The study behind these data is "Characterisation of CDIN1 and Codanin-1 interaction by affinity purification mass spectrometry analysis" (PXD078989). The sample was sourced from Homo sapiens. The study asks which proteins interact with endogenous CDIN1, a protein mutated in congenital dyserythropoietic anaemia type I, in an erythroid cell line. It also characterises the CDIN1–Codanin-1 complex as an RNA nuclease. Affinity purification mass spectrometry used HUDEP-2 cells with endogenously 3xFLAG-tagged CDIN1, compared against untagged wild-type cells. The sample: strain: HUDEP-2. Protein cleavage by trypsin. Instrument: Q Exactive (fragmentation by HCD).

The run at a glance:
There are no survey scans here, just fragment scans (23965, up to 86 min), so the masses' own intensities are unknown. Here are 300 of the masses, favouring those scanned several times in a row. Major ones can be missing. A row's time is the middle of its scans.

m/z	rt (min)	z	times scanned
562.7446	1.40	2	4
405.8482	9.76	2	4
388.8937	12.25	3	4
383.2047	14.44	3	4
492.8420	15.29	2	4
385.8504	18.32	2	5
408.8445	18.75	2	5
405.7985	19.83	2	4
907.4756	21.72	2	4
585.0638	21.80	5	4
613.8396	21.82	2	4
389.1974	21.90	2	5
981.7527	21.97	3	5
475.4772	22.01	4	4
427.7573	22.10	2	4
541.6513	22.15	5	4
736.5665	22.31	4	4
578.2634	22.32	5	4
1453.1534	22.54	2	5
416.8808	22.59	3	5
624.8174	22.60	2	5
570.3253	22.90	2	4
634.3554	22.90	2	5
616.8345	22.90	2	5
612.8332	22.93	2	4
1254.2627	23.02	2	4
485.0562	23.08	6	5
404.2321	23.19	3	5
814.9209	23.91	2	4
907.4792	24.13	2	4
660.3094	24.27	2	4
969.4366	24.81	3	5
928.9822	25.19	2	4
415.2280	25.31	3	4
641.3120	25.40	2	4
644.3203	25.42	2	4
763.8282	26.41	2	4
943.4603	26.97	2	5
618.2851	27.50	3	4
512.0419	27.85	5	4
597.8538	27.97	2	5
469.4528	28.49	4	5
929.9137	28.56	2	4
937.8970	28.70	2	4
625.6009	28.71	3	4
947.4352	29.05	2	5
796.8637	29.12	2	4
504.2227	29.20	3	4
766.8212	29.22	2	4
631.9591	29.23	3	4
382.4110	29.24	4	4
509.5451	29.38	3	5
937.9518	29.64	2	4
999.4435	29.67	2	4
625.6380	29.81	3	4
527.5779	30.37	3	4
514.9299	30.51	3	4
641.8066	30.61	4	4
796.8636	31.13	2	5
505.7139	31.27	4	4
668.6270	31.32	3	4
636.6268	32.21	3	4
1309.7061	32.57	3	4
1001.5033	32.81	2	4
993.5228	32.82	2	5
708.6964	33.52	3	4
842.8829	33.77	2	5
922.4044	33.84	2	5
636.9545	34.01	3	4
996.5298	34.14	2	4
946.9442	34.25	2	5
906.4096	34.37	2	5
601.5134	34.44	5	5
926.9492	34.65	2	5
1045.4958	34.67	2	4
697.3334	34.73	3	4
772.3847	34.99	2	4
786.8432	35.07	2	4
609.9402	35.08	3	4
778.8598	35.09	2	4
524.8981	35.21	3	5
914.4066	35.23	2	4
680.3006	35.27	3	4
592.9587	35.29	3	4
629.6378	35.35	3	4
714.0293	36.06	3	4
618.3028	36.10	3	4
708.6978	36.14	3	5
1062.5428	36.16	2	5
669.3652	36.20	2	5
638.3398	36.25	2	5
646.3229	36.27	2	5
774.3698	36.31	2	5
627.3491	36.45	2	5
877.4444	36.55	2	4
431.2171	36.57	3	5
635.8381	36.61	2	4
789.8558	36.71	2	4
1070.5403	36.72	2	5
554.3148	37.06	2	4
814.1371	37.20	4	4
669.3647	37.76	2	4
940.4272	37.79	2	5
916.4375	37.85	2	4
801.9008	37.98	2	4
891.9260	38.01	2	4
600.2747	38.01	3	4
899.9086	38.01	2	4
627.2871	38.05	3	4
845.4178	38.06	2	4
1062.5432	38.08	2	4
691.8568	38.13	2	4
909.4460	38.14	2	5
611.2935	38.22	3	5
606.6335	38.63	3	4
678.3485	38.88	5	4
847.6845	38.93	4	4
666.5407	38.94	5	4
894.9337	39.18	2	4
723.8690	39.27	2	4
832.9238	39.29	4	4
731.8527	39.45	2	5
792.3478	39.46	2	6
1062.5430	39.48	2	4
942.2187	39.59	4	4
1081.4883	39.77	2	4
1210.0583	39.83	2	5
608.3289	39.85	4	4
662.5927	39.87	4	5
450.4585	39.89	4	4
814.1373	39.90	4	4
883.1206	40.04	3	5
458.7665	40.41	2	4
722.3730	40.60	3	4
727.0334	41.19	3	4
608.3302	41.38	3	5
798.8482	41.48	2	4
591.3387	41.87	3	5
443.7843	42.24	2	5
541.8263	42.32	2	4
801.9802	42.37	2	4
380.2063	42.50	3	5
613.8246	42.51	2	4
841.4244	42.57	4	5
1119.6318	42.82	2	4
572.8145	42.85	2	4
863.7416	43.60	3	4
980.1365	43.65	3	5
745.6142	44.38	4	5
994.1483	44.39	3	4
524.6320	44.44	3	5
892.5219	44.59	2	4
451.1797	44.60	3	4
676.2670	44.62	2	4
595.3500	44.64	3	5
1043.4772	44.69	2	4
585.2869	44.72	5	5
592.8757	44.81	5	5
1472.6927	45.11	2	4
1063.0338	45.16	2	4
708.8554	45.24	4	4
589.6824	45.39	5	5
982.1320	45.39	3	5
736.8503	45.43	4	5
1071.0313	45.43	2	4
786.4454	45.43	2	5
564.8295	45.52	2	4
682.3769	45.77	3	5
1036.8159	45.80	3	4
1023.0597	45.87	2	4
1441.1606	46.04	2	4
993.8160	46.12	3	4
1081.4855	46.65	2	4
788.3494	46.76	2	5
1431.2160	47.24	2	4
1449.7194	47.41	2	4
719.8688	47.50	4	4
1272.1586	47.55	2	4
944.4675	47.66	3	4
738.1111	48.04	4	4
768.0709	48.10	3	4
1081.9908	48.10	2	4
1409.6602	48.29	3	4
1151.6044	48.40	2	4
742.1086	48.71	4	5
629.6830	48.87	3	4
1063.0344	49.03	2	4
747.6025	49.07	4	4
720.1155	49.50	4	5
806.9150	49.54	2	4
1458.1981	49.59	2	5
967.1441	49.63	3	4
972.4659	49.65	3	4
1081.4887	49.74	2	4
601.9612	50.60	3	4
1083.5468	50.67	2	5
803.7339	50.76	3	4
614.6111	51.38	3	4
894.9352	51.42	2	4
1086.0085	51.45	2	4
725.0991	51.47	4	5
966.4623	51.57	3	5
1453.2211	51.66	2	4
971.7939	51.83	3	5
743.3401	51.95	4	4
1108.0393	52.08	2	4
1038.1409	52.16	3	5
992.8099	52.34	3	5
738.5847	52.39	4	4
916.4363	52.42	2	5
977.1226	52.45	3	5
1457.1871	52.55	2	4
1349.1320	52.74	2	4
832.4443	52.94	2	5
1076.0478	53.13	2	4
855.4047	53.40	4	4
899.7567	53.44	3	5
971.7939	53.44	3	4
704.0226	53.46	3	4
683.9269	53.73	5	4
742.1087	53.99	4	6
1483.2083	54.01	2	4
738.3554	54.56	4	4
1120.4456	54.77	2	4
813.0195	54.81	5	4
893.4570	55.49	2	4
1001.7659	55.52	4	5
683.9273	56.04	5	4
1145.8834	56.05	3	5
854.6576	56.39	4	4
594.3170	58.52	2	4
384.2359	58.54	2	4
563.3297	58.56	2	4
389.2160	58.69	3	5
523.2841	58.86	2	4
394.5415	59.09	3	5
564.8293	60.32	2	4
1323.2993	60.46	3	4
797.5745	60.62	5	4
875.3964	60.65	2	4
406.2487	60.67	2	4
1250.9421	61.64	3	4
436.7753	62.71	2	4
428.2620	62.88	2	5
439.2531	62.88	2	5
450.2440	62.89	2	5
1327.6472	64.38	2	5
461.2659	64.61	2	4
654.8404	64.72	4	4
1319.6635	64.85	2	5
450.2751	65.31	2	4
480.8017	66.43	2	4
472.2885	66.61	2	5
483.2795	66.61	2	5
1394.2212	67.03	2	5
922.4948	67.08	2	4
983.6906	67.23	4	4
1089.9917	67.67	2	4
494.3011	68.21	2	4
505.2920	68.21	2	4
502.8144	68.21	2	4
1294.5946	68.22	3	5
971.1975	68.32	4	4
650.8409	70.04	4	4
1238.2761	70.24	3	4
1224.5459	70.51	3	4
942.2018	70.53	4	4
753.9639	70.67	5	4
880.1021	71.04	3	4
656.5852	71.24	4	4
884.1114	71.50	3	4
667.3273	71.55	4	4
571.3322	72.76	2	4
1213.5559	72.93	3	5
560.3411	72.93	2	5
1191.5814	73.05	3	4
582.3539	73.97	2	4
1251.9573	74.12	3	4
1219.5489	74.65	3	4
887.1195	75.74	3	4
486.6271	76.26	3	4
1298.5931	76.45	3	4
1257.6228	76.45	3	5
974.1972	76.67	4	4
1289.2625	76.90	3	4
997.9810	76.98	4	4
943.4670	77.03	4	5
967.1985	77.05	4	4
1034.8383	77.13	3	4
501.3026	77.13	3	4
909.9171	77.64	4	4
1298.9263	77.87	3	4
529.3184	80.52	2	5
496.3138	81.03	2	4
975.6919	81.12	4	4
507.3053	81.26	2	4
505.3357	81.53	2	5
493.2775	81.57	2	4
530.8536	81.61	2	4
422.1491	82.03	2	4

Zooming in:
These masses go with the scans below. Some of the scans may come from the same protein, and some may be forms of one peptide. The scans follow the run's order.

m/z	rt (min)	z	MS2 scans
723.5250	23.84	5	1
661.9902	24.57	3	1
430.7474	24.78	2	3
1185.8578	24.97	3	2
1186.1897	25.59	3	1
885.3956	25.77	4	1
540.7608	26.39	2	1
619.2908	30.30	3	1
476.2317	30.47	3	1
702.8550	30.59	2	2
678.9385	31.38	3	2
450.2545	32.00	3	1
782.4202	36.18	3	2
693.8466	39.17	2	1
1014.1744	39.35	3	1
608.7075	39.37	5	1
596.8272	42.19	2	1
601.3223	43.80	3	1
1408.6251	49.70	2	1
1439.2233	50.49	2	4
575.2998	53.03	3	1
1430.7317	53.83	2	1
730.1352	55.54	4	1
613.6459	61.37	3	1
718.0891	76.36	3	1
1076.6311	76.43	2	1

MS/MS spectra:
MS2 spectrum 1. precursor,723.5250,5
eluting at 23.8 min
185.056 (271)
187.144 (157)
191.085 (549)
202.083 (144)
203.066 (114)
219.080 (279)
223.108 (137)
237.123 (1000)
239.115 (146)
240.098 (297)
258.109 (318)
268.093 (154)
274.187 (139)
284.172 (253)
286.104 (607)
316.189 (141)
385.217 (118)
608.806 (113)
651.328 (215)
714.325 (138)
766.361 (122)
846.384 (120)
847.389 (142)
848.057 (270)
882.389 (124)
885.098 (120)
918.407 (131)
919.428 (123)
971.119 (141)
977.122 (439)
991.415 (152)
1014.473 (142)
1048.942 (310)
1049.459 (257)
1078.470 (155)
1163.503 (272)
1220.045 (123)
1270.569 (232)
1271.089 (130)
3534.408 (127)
Leading candidate: DSTYSMSSTLTLTK[+58.0055]DEYERHNSYTC[+57.0215]EATHK
P(correct): 30%
Competing matches: anything else (70%)
Peak assignments: 284.172: y2, 385.217: y3, 846.384: y7, 1271.089: y20(2+), 977.122: y24(3+), 203.066: b2, 991.415: b17(2+), 1078.470: y9-H2O, 185.056: b2-H2O, 286.104: b3-H2O, 316.189: int(TLT)

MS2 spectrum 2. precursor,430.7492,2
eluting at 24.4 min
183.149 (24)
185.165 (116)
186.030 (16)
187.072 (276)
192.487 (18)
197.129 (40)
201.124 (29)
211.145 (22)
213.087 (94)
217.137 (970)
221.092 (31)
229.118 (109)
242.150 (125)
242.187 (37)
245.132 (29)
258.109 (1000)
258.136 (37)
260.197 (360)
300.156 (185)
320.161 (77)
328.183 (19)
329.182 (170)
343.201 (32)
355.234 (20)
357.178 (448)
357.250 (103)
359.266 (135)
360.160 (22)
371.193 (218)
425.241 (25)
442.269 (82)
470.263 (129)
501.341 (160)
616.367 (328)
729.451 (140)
Leading candidate: MLDAAVIK
P(correct): 99%
From: Serrate RNA effector molecule homolog (SRRT, Q9BXP5)
Peak assignments: 260.197: y2, 359.266: y3, 501.341: y5, 616.367: y6, 729.451: y7, 245.132: b2, 360.160: b3, 242.187: y2-H2O, 217.137: a2, 242.150: int(AAV), 258.109: int(DAA), 300.156: int(LDA), 355.234: int(AAVI), 357.178: int(DAAV), 371.193: int(LDAA)

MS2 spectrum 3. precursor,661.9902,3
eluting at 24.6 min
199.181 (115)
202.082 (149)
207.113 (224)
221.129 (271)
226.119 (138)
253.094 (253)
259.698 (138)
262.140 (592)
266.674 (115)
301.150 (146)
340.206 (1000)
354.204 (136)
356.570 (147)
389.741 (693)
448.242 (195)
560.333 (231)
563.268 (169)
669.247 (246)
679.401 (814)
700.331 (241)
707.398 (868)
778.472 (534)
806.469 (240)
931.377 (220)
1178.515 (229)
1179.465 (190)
Leading candidate: KRGFAFVTFDDHDSVDK
P(correct): 90%
From: Heterogeneous nuclear ribonucleoprotein A1 (HNRNPA1, P09651) (or a close relative)
Peak assignments: 262.140: y2, 448.242: y4, 563.268: y5, 700.331: y6, 560.333: b5, 707.398: b6, 354.204: b6(2+), 806.469: b7, 679.401: a6, 778.472: a7

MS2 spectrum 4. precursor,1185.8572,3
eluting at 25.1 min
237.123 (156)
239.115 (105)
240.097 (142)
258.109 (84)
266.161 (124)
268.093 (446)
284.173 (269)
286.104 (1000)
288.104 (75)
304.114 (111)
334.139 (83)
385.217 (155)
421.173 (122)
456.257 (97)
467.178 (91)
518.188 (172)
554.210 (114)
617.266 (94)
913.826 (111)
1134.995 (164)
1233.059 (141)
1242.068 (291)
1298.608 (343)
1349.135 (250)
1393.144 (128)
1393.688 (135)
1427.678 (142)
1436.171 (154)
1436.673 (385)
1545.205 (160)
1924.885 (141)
Leading candidate: DSTYSMSSTLTLTKDEYERHNSYTC[+57.0215]EATHK
P(correct): 90%
Peak assignments: 284.173: y2, 385.217: y3, 456.257: y4, 1134.995: y18(2+), 1242.068: y20(2+), 1298.608: y21(2+), 1349.135: y22(2+), 1436.171: y24(2+), 1545.205: y26(2+), 304.114: b3, 467.178: b4, 554.210: b5, 266.161: y2-H2O, 1233.059: y20-H2O(2+), 286.104: b3-H2O, 239.115: int(TH), 1436.673: y24(2+) 13C

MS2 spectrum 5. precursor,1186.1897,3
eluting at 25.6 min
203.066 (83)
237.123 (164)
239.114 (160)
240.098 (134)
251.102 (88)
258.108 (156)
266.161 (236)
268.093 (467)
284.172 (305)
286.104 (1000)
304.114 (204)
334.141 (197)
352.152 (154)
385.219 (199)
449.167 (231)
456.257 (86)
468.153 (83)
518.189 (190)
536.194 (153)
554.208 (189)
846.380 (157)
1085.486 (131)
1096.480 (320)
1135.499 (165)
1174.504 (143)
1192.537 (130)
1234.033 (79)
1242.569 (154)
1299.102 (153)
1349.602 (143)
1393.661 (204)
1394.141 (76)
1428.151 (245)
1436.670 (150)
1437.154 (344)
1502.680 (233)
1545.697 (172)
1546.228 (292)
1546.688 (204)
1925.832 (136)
Compared with scan 4, this peptide measures about 1.00 Da heavier. The peaks in common include scan 4's b3, b5, y2, y3 and y4. Shifted by that mass, divided by the ion's charge: scan 4's y18(2+) to 1135.499, y20(2+) to 1242.569, y21(2+) to 1299.102, y24(2+) to 1436.670, y26(2+) to 1545.697.
Leading candidate: DSTYSMSSTLTLTKDEYERHN[+0.9840]SYTC[+57.0215]EATHK
P(correct): 85%
Competing matches: anything else (15%)
Peak assignments: 284.172: y2, 385.219: y3, 456.257: y4, 846.380: y7, 1096.480: y9, 1925.832: y15, 1135.499: y18(2+), 1242.569: y20(2+), 1299.102: y21(2+), 1349.602: y22(2+), 1436.670: y24(2+), 1545.697: y26(2+), 203.066: b2, 304.114: b3, 554.208: b5, 1174.504: b11, 266.161: y2-H2O, 1234.033: y20-NH3(2+), 1428.151: y24-NH3(2+), 286.104: b3-H2O, 449.167: b4-H2O, 536.194: b5-H2O, 239.114: int(TH), 251.102: int(YS), 334.141: int(STY-H2O), 352.152: int(STY)

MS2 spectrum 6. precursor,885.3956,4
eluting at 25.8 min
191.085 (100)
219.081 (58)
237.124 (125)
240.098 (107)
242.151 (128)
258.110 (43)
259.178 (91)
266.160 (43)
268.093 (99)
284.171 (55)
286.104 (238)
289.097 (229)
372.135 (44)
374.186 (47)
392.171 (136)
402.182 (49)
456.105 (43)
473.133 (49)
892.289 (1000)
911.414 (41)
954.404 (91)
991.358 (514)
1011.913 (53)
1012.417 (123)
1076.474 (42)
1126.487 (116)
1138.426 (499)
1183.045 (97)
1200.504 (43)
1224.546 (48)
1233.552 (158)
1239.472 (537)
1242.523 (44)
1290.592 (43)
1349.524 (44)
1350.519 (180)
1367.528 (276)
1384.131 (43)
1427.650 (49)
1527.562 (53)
Leading candidate: DSTYSMSSTLTLTKDEYERHN[-17.0265]SYTC[+57.0215]EATHK
P(correct): 30%
Competing matches: anything else (70%)
Peak assignments: 284.171: y2, 954.404: y15(2+), 1011.913: y16(2+), 1126.487: y18(2+), 1233.552: y20(2+), 1384.131: y23(2+), 1427.650: y24(2+), 266.160: y2-H2O, 1224.546: y20-H2O(2+), 286.104: b3-H2O, 1012.417: y16(2+) 13C

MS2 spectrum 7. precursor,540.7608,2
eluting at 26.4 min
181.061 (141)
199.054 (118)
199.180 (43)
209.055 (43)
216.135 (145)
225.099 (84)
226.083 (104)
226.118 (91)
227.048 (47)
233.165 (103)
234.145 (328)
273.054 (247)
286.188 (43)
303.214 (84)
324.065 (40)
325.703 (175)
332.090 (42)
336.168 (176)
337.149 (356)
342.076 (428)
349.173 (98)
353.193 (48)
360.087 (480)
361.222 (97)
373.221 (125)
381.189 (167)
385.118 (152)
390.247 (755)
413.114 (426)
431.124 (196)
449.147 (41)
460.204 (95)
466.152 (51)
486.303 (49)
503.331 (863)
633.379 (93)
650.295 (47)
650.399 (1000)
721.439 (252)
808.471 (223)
Leading candidate: C[+39.9949]ESAFLSKR
P(correct): 75%
Competing matches: anything else (25%)
From: Large ribosomal subunit protein eL24 (RPL24, P83731), if the peptide is right
Peak assignments: 303.214: y2, 390.247: y3, 503.331: y4, 650.399: y5, 325.703: y5(2+), 721.439: y6, 361.222: y6(2+), 808.471: y7, 273.054: b2, 360.087: b3, 431.124: b4, 286.188: y2-NH3, 373.221: y3-NH3, 486.303: y4-NH3, 633.379: y5-NH3, 342.076: b3-H2O, 413.114: b4-H2O, 332.090: a3, 216.135: int(SK)

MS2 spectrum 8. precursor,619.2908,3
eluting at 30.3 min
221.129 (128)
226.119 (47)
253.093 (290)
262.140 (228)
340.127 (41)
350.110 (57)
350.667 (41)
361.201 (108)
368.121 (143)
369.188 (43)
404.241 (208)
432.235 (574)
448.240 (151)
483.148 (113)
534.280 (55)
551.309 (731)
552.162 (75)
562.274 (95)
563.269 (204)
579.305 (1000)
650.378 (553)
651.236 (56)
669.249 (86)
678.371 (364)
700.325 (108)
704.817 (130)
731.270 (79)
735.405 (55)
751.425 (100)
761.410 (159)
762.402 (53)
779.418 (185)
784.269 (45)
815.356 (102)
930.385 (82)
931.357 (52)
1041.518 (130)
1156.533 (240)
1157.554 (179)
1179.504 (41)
Compared with scan 3, this peptide measures about 128.10 Da lighter. Recurring here: that scan's y2, y4, y5 and y6. Shifted by that mass: scan 3's b5 to 432.235 (b4 here), b6 to 579.305 (b5 here), b7 to 678.371 (b6 here).
Leading candidate: RGFAFVTFDDHDSVDK
P(correct): 99%
From: Heterogeneous nuclear ribonucleoprotein A1 (HNRNPA1, P09651) (or a close relative)
Peak assignments: 262.140: y2, 448.240: y4, 563.269: y5, 700.325: y6, 350.667: y6(2+), 815.356: y7, 930.385: y8, 361.201: b3, 432.235: b4, 579.305: b5, 678.371: b6, 779.418: b7, 1041.518: b9, 1156.533: b10, 704.817: b12(2+), 562.274: b5-NH3, 761.410: b7-H2O, 762.402: b7-NH3, 404.241: a4, 551.309: a5, 650.378: a6, 751.425: a7, 253.093: int(DH), 340.127: int(HDS), 368.121: int(DDH), 483.148: int(DDHD)

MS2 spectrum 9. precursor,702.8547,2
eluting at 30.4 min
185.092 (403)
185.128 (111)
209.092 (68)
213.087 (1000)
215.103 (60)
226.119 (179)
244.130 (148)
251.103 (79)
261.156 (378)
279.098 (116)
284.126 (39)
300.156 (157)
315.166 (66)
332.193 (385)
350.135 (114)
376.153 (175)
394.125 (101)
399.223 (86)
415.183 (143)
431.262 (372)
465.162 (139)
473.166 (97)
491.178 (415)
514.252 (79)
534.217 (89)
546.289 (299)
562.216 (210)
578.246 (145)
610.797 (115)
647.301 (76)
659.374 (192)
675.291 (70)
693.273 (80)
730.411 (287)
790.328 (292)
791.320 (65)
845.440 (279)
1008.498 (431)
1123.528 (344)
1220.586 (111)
Leading candidate: LAPDYDALDVANK
P(correct): 99%
From: Large ribosomal subunit protein uL23 (RPL23A, P62750)
Peak assignments: 261.156: y2, 332.193: y3, 431.262: y4, 546.289: y5, 659.374: y6, 730.411: y7, 845.440: y8, 1008.498: y9, 1123.528: y10, 1220.586: y11, 610.797: y11(2+), 185.128: b2, 244.130: y2-NH3, 315.166: y3-NH3, 185.092: int(PD-CO), 213.087: int(PD), 215.103: int(DV), 251.103: int(DY-CO), 279.098: int(DY), 284.126: int(APD), 300.156: int(DAL), 350.135: int(YDA), 376.153: int(PDY), 394.125: int(DYD), 399.223: int(ALDV), 415.183: int(DALD), 465.162: int(DYDA), 491.178: int(PDYD), 562.216: int(PDYDA)

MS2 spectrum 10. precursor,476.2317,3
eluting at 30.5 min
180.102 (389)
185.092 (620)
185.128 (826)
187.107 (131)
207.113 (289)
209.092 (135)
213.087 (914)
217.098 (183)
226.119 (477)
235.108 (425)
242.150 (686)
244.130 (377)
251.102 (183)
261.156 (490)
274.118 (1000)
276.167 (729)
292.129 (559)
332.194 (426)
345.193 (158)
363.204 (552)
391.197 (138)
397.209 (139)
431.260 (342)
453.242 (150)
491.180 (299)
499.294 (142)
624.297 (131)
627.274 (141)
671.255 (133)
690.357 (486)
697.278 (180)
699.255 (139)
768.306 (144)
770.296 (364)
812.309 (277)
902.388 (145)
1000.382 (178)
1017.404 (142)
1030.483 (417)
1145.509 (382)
Leading candidate: unidentified

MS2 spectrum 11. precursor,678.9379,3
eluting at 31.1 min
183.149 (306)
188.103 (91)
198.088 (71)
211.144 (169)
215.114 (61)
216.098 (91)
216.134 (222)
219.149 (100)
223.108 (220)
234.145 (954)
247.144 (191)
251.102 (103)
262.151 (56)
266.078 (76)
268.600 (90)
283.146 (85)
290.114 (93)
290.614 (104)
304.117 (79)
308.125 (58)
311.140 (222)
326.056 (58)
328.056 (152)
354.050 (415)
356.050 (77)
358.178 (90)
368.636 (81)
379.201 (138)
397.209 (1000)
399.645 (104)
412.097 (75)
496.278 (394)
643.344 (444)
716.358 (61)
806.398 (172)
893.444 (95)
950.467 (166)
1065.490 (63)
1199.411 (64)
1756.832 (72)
Leading candidate: none found

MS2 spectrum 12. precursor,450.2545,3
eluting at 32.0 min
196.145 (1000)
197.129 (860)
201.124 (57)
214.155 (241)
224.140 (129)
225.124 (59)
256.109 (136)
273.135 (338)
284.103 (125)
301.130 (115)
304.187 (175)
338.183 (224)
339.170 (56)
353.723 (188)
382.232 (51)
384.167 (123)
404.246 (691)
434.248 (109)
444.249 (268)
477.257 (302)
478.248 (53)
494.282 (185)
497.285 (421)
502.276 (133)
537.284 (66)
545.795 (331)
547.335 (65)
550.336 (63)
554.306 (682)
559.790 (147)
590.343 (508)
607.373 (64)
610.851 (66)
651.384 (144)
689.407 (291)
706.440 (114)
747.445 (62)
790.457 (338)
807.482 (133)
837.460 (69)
Leading candidate: QINWTVLYRR
P(correct): 99%
From: Large ribosomal subunit protein eL24 (RPL24, P83731)
Peak assignments: 494.282: y3, 607.373: y4, 304.187: y4(2+), 706.440: y5, 353.723: y5(2+), 807.482: y6, 404.246: y6(2+), 497.285: y7(2+), 554.306: y8(2+), 610.851: y9(2+), 477.257: y3-NH3, 590.343: y4-NH3, 689.407: y5-NH3, 790.457: y6-NH3, 545.795: y8-NH3(2+), 224.140: b2-H2O, 225.124: b2-NH3, 338.183: b3-H2O, 339.170: b3-NH3, 837.460: b7-H2O, 214.155: a2, 444.249: precursor-H2O(3+), 201.124: int(TV), 273.135: int(NW-CO), 301.130: int(NW)

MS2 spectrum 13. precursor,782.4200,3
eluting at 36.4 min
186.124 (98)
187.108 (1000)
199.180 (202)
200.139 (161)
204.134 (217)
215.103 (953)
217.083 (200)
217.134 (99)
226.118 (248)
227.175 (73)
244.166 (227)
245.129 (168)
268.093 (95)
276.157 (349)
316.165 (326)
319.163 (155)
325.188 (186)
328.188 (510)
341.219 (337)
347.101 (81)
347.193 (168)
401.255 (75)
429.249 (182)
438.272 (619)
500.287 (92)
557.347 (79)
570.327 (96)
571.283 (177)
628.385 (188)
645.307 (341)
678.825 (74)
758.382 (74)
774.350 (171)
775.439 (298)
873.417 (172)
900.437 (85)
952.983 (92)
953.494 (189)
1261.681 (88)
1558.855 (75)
Leading candidate: DVIIADC[+57.0215]GKIEVEKPFAIAKE
P(correct): 90%
From: Peptidyl-prolyl cis-trans isomerase B (PPIB, P23284)
Peak assignments: 276.157: y2, 347.193: y3, 775.439: y7, 1558.855: y14, 952.983: y17(2+), 215.103: b2, 328.188: b3, 187.108: a2, 316.165: int(PFA), 347.101: int(ADC[+57.0215]), 429.249: int(PFAI), 500.287: int(PFAIA), 628.385: int(PFAIAK)

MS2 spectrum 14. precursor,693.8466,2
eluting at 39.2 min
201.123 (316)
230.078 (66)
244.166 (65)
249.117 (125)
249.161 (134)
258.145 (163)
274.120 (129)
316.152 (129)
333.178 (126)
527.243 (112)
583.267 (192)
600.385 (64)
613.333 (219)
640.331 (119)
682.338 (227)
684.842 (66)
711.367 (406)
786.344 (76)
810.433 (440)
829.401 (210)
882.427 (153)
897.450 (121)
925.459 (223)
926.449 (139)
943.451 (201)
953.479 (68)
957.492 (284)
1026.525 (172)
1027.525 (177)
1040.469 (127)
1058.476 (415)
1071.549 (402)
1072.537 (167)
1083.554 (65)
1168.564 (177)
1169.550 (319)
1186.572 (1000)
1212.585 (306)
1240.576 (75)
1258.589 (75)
Leading candidate: not identified

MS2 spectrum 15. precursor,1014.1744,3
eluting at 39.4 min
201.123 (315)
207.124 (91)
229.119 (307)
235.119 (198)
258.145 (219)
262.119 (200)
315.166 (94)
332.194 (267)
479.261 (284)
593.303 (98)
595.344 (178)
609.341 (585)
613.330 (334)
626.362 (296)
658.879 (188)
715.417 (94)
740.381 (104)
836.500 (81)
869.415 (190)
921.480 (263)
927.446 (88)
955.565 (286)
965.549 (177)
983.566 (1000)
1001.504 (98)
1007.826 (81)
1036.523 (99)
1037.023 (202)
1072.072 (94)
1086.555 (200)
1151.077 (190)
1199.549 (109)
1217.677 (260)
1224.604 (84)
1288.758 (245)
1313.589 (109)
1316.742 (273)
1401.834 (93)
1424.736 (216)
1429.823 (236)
Leading candidate: EVLAGRPLFPHVLC[+57.0215]HN[+0.9840]C[+57.0215]AVEFNFGQK
P(correct): 65%
Competing matches: EVLAGRPLFPHVLC[+57.0215]HNC[+57.0215]AVEFNFGQK at M+1 (20%); anything else (15%)
The extra dalton could be deamidation or an isotope peak.
From: Heterogeneous nuclear ribonucleoprotein U (HNRNPU, Q00839), if the peptide is right
Peak assignments for the leading candidate: 332.194: y3, 479.261: y4, 593.303: y5, 740.381: y6, 869.415: y7, 1199.549: y10, 229.119: b2, 626.362: b6, 836.500: b8, 983.566: b9, 1217.677: b11, 609.341: b11(2+), 1316.742: b12, 658.879: b12(2+), 1429.823: b13, 715.417: b13(2+), 921.480: b16(2+), 1001.504: b17(2+), 1037.023: b18(2+), 1086.555: b19(2+), 1151.077: b20(2+), 1224.604: b21(2+), 258.145: y2-NH3, 315.166: y3-NH3, 965.549: b9-H2O, 201.123: a2, 1288.758: a12, 1401.834: a13, 207.124: int(PH-CO), 235.119: int(PH), 262.119: int(FN)

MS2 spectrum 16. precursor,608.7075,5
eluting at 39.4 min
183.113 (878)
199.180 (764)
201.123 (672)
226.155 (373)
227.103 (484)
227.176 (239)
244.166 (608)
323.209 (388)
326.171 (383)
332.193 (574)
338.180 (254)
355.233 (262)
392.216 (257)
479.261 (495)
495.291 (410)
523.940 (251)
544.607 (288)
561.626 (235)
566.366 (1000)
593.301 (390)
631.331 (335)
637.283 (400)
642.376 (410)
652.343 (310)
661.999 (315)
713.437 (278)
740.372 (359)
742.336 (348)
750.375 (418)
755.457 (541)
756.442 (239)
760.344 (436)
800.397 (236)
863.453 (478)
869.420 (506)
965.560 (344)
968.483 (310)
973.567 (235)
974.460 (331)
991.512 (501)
Leading candidate: EVLAGRPLFPHVLC[+57.0215]HNC[+57.0215]AVEFNFGQK
P(correct): 60%
Competing matches: anything else (40%)
From: Heterogeneous nuclear ribonucleoprotein U (HNRNPU, Q00839), if the peptide is right
Peak assignments: 332.193: y3, 479.261: y4, 593.301: y5, 740.372: y6, 869.420: y7, 968.483: y8, 965.560: b9-H2O, 201.123: a2

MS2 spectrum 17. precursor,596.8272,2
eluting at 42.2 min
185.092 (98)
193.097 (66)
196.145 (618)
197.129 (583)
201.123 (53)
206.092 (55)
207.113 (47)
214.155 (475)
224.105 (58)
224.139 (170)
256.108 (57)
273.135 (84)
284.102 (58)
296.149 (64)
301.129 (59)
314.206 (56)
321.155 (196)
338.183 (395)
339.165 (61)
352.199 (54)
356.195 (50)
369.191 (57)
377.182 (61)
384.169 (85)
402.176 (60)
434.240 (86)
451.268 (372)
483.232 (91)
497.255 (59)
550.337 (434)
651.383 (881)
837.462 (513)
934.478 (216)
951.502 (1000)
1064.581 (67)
Compared with scan 12, this peptide measures about 156.10 Da lighter. Shifted by that mass: scan 12's y3 to 338.183 (y2 here), y4 to 451.268 (y3 here), y5 to 550.337 (y4 here), y6 to 651.383 (y5 here).
Leading candidate: QINWTVLYR
P(correct): 99%
From: Large ribosomal subunit protein eL24 (RPL24, P83731)
Peak assignments: 338.183: y2, 451.268: y3, 550.337: y4, 651.383: y5, 837.462: y6, 951.502: y7, 1064.581: y8, 356.195: b3, 321.155: y2-NH3, 434.240: y3-NH3, 934.478: y7-NH3, 224.139: b2-H2O, 339.165: b3-NH3, 214.155: a2, 201.123: int(TV), 273.135: int(NW-CO), 301.129: int(NW), 314.206: int(TVL), 384.169: int(NWT-H2O), 402.176: int(NWT)

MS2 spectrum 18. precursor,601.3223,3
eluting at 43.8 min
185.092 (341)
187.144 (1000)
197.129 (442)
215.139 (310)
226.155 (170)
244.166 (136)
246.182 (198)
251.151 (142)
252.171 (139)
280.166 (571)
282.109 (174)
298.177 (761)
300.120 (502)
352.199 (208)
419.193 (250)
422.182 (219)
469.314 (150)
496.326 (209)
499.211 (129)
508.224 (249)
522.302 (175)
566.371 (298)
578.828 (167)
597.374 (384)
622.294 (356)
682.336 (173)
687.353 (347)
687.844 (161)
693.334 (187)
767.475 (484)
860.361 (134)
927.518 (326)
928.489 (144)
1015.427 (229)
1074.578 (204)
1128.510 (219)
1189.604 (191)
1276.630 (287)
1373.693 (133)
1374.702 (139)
Leading candidate: LTTLPSDFC[+57.0215]GLTHLVK
P(correct): 99%
From: Leucine-rich repeat-containing protein 59 (LRRC59, Q96AG4)
Peak assignments: 246.182: y2, 496.326: y4, 597.374: y5, 767.475: y7, 927.518: y8, 1074.578: y9, 1189.604: y10, 1276.630: y11, 1373.693: y12, 687.353: y12(2+), 215.139: b2, 197.129: b2-H2O, 298.177: b3-H2O, 187.144: a2, 185.092: int(PS), 251.151: int(HL), 282.109: int(PSD-H2O), 300.120: int(PSD), 352.199: int(LTH), 1374.702: y12 13C

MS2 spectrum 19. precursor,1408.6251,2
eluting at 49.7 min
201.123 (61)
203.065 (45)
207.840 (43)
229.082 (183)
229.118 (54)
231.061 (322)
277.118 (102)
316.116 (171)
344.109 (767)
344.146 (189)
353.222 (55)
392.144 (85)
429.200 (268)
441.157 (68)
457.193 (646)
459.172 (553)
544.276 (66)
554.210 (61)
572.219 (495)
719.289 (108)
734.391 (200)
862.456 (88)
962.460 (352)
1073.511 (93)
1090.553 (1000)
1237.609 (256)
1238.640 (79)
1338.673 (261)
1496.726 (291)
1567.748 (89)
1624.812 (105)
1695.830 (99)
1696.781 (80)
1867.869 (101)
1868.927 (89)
Leading candidate: [+42.0106]-ADDLDFETGDAGASATFPMQC[+57.0215]SALRK
P(correct): 99%
From: Eukaryotic translation initiation factor 5A-1 (EIF5A, P63241) (or a close relative)
Peak assignments: 734.391: y6, 862.456: y7, 1090.553: y9, 1237.609: y10, 1338.673: y11, 1496.726: y13, 1567.748: y14, 1624.812: y15, 1695.830: y16, 1867.869: y18, 229.082: b2, 344.109: b3, 457.193: b4, 572.219: b5, 719.289: b6, 1073.511: y9-NH3, 554.210: b5-H2O, 316.116: a3, 429.200: a4, 201.123: int(DL-CO), 203.065: int(DD-CO), 229.118: int(DL), 231.061: int(DD), 277.118: int(FE), 344.146: int(DDL), 392.144: int(DFE), 459.172: int(DDLD)

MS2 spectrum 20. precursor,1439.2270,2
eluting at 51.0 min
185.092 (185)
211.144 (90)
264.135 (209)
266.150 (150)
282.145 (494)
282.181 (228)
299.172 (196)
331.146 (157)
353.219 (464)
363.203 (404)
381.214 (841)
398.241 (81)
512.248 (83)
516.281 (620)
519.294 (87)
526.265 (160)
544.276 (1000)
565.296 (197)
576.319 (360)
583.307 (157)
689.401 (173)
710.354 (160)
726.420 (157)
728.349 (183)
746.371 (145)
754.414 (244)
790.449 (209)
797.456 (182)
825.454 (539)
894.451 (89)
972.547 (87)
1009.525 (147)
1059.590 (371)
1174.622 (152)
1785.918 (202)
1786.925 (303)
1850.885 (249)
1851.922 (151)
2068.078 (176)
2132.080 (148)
Leading candidate: TTPPSVYPLAPGSAAQTN[+0.9840]SM[+15.9949]VTLGC[+57.0215]LVK
P(correct): 60%
Competing matches: TTPPSVYPLAPGSAAQ[+0.9840]TNSM[+15.9949]VTLGC[+57.0215]LVK (10%); TTPPSVYPLAP[+15.9949]GSAAQTN[+0.9840]SMVTLGC[+57.0215]LVK (10%); anything else (20%)
Same sequence; the site is what is uncertain.
Peak assignments for the leading candidate: 519.294: y4, 576.319: y5, 689.401: y6, 790.449: y7, 1850.885: y18, 2132.080: y21, 583.307: b6, 746.371: b7, 972.547: y9-CH4SO, 1059.590: y10-CH4SO, 2068.078: y21-CH4SO, 185.092: b2-H2O, 282.145: b3-H2O, 565.296: b6-H2O, 1009.525: b10-H2O, 282.181: int(PLA), 381.214: int(PPSV), 512.248: int(PGSAAQ), 544.276: int(PPSVY)

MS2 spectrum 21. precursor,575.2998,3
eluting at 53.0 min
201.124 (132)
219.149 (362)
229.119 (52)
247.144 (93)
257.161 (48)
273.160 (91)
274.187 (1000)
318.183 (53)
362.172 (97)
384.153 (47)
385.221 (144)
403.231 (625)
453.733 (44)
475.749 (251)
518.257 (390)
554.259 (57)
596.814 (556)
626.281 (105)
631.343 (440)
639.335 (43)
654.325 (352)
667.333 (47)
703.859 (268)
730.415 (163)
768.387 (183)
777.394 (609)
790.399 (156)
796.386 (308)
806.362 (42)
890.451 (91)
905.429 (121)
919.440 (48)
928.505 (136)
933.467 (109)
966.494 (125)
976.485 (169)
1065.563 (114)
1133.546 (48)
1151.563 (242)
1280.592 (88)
Leading candidate: FVANGIESSIRM[+15.9949]EVR
P(correct): 90%
From: Obscurin (OBSCN, Q5VST9)
Peak assignments: 274.187: y2, 403.231: y3, 703.859: y12(2+), 247.144: b2, 318.183: b3, 905.429: b9, 257.161: y2-NH3, 385.221: y3-H2O, 976.485: y8-NH3, 219.149: a2

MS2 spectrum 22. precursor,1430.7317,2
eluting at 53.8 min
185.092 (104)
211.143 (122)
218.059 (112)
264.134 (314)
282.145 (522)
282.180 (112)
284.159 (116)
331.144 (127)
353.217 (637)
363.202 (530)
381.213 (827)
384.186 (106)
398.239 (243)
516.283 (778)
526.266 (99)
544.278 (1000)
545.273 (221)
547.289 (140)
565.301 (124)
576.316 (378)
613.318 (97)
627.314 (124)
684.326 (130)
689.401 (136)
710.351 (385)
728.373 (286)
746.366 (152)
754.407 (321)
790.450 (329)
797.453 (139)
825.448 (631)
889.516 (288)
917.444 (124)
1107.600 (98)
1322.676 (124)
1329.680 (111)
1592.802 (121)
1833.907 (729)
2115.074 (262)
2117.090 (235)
Leading candidate: TTPPSVYPLAPGSAAQTNSMVTLGC[+57.0215]LVK
P(correct): 90%
Peak assignments: 576.316: y5, 689.401: y6, 790.450: y7, 889.516: y8, 1107.600: y10, 1322.676: y12, 1592.802: y15, 1833.907: y18, 2115.074: y21, 1329.680: y26(2+), 746.366: b7, 185.092: b2-H2O, 282.145: b3-H2O, 565.301: b6-H2O, 728.373: b7-H2O, 282.180: int(PLA), 284.159: int(PSV), 331.144: int(LGC[+57.0215]), 381.213: int(PPSV), 384.186: int(PGSAA), 544.278: int(PPSVY)

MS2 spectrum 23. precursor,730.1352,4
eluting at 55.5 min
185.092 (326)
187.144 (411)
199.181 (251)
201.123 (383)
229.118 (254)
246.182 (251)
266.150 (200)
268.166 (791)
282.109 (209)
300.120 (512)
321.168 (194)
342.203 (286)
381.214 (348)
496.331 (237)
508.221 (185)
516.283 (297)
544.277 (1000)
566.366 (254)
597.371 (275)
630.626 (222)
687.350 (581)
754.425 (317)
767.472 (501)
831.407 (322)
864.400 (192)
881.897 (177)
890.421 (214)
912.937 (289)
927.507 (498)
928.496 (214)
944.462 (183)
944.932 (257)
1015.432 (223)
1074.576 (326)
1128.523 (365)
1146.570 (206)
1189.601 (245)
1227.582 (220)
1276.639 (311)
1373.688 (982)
Compared with scan 18, this peptide measures about 1115.57 Da heavier. Recurring here: that scan's y5, y7, y8, y9, y10, y11, y12 and y12(2+).
Leading candidate: ATILDLSC[+57.0215]NKLTTLPSDFC[+57.0215]GLTHLVK
P(correct): 90%
From: Leucine-rich repeat-containing protein 59 (LRRC59, Q96AG4)
Peak assignments: 246.182: y2, 496.331: y4, 597.371: y5, 767.472: y7, 927.507: y8, 1074.576: y9, 1189.601: y10, 1276.639: y11, 1373.688: y12, 687.350: y12(2+), 268.166: b3-H2O, 282.109: int(PSD-H2O), 300.120: int(PSD), 342.203: int(ILD)

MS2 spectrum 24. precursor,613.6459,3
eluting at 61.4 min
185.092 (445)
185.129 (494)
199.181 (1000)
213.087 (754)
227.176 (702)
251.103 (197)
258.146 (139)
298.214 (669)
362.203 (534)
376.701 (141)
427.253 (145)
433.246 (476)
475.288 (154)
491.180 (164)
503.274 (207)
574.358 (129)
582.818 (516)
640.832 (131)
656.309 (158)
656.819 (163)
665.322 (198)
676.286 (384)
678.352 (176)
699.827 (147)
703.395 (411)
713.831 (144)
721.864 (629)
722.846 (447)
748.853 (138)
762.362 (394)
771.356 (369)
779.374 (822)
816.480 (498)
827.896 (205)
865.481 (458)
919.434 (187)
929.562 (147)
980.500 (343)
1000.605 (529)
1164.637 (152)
Leading candidate: no reliable match

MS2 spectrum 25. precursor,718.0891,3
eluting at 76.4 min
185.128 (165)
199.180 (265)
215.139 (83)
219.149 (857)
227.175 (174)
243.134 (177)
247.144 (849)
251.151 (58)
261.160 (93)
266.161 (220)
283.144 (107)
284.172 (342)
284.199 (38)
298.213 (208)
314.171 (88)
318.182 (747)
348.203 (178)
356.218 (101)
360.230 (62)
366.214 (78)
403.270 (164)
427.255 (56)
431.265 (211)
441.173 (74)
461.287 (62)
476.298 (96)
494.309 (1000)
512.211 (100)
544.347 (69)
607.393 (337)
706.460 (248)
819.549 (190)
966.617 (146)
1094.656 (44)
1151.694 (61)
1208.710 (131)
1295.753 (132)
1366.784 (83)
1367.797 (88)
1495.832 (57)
Leading candidate: FVAIIIEASGGGAFLVLPLHK
P(correct): 99%
From: Coronin-1C (CORO1C, Q9ULV4)
Peak assignments: 284.172: y2, 494.309: y4, 607.393: y5, 706.460: y6, 819.549: y7, 966.617: y8, 1151.694: y11, 1208.710: y12, 1295.753: y13, 1366.784: y14, 1495.832: y15, 247.144: b2, 318.182: b3, 431.265: b4, 544.347: b5, 266.161: y2-H2O, 476.298: y4-H2O, 219.149: a2, 403.270: a4, 185.128: int(AI), 199.180: int(II-CO), 215.139: int(IE-CO), 227.175: int(II), 243.134: int(IE), 251.151: int(LH), 261.160: int(FL), 284.199: int(VAI), 298.213: int(AII), 314.171: int(IEA), 348.203: int(PLH), 356.218: int(IIE), 360.230: int(FLV), 427.255: int(IIEA), 461.287: int(LPLH), 1367.797: y14 13C

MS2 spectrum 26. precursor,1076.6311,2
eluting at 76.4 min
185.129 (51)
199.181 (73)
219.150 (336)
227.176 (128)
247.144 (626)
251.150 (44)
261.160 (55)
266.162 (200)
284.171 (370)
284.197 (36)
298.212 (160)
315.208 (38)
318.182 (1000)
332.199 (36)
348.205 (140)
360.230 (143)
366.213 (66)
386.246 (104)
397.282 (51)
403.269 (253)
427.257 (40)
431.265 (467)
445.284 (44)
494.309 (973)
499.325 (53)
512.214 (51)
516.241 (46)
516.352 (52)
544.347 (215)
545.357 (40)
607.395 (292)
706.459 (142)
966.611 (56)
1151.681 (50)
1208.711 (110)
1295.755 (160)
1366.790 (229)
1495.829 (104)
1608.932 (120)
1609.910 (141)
Same neutral mass as scan 25, in a different charge state and at about the same time. Recurring here: that scan's y5, y6, y8, y11, y12, y13, y14 and y15.
Leading candidate: FVAIIIEASGGGAFLVLPLHK
P(correct): 99%
From: Coronin-1C (CORO1C, Q9ULV4)
Peak assignments: 284.171: y2, 494.309: y4, 607.395: y5, 706.459: y6, 966.611: y8, 1151.681: y11, 1208.711: y12, 1295.755: y13, 1366.790: y14, 1495.829: y15, 1608.932: y16, 247.144: b2, 318.182: b3, 431.265: b4, 544.347: b5, 266.162: y2-H2O, 219.150: a2, 403.269: a4, 516.352: a5, 185.129: int(AI), 199.181: int(II-CO), 227.176: int(II), 251.150: int(LH), 261.160: int(FL), 284.197: int(VAI), 298.212: int(AII), 332.199: int(AFL), 348.205: int(PLH), 360.230: int(FLV), 397.282: int(VAII), 427.257: int(IIEA)

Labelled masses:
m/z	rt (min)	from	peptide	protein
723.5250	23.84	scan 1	DSTYSMSSTLTLTK[+58.0055]DEYERHNSYTC[+57.0215]EATHK (only a guess)	-
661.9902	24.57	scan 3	KRGFAFVTFDDHDSVDK	HNRNPA1 (or a close relative)
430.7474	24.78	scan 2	MLDAAVIK	SRRT
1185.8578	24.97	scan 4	DSTYSMSSTLTLTKDEYERHNSYTC[+57.0215]EATHK	-
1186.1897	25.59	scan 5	DSTYSMSSTLTLTKDEYERHN[+0.9840]SYTC[+57.0215]EATHK	-
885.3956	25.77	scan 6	DSTYSMSSTLTLTKDEYERHN[-17.0265]SYTC[+57.0215]EATHK (only a guess)	-
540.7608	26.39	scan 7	C[+39.9949]ESAFLSKR (uncertain)	RPL24, if the peptide is right
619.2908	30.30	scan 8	RGFAFVTFDDHDSVDK	HNRNPA1 (or a close relative)
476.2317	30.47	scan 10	no label	-
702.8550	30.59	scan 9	LAPDYDALDVANK	RPL23A
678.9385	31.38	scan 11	no label	-
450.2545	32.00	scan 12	QINWTVLYRR	RPL24
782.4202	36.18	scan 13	DVIIADC[+57.0215]GKIEVEKPFAIAKE	PPIB
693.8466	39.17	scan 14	no label	-
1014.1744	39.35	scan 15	EVLAGRPLFPHVLC[+57.0215]HN[+0.9840]C[+57.0215]AVEFNFGQK (uncertain)	HNRNPU, if the peptide is right
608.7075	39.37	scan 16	EVLAGRPLFPHVLC[+57.0215]HNC[+57.0215]AVEFNFGQK (uncertain)	HNRNPU, if the peptide is right
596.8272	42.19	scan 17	QINWTVLYR	RPL24
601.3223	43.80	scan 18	LTTLPSDFC[+57.0215]GLTHLVK	LRRC59
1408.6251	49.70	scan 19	[+42.0106]-ADDLDFETGDAGASATFPMQC[+57.0215]SALRK	EIF5A (or a close relative)
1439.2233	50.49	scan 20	TTPPSVYPLAPGSAAQTN[+0.9840]SM[+15.9949]VTLGC[+57.0215]LVK (uncertain)	-
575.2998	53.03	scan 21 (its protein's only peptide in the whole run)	FVANGIESSIRM[+15.9949]EVR	OBSCN (rests on one peptide)
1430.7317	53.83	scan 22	TTPPSVYPLAPGSAAQTNSMVTLGC[+57.0215]LVK	-
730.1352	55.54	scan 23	ATILDLSC[+57.0215]NKLTTLPSDFC[+57.0215]GLTHLVK	LRRC59
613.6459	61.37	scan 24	no label	-
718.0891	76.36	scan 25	FVAIIIEASGGGAFLVLPLHK	CORO1C
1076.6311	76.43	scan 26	FVAIIIEASGGGAFLVLPLHK	CORO1C

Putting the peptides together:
- Scans 3 and 8: 2 peptides of Heterogeneous nuclear ribonucleoprotein A1 (HNRNPA1, P09651). These scans cover residues 145-161 of its 372 residues. Each could also come from a close relative.
- Scans 12 and 17: 2 peptides of Large ribosomal subunit protein eL24 (RPL24, P83731). These scans cover residues 48-57 of its 157 residues. Scan 7 may belong here too.
- Scans 18 and 23: 2 peptides of Leucine-rich repeat-containing protein 59 (LRRC59, Q96AG4). These scans cover residues 41-66 of its 307 residues.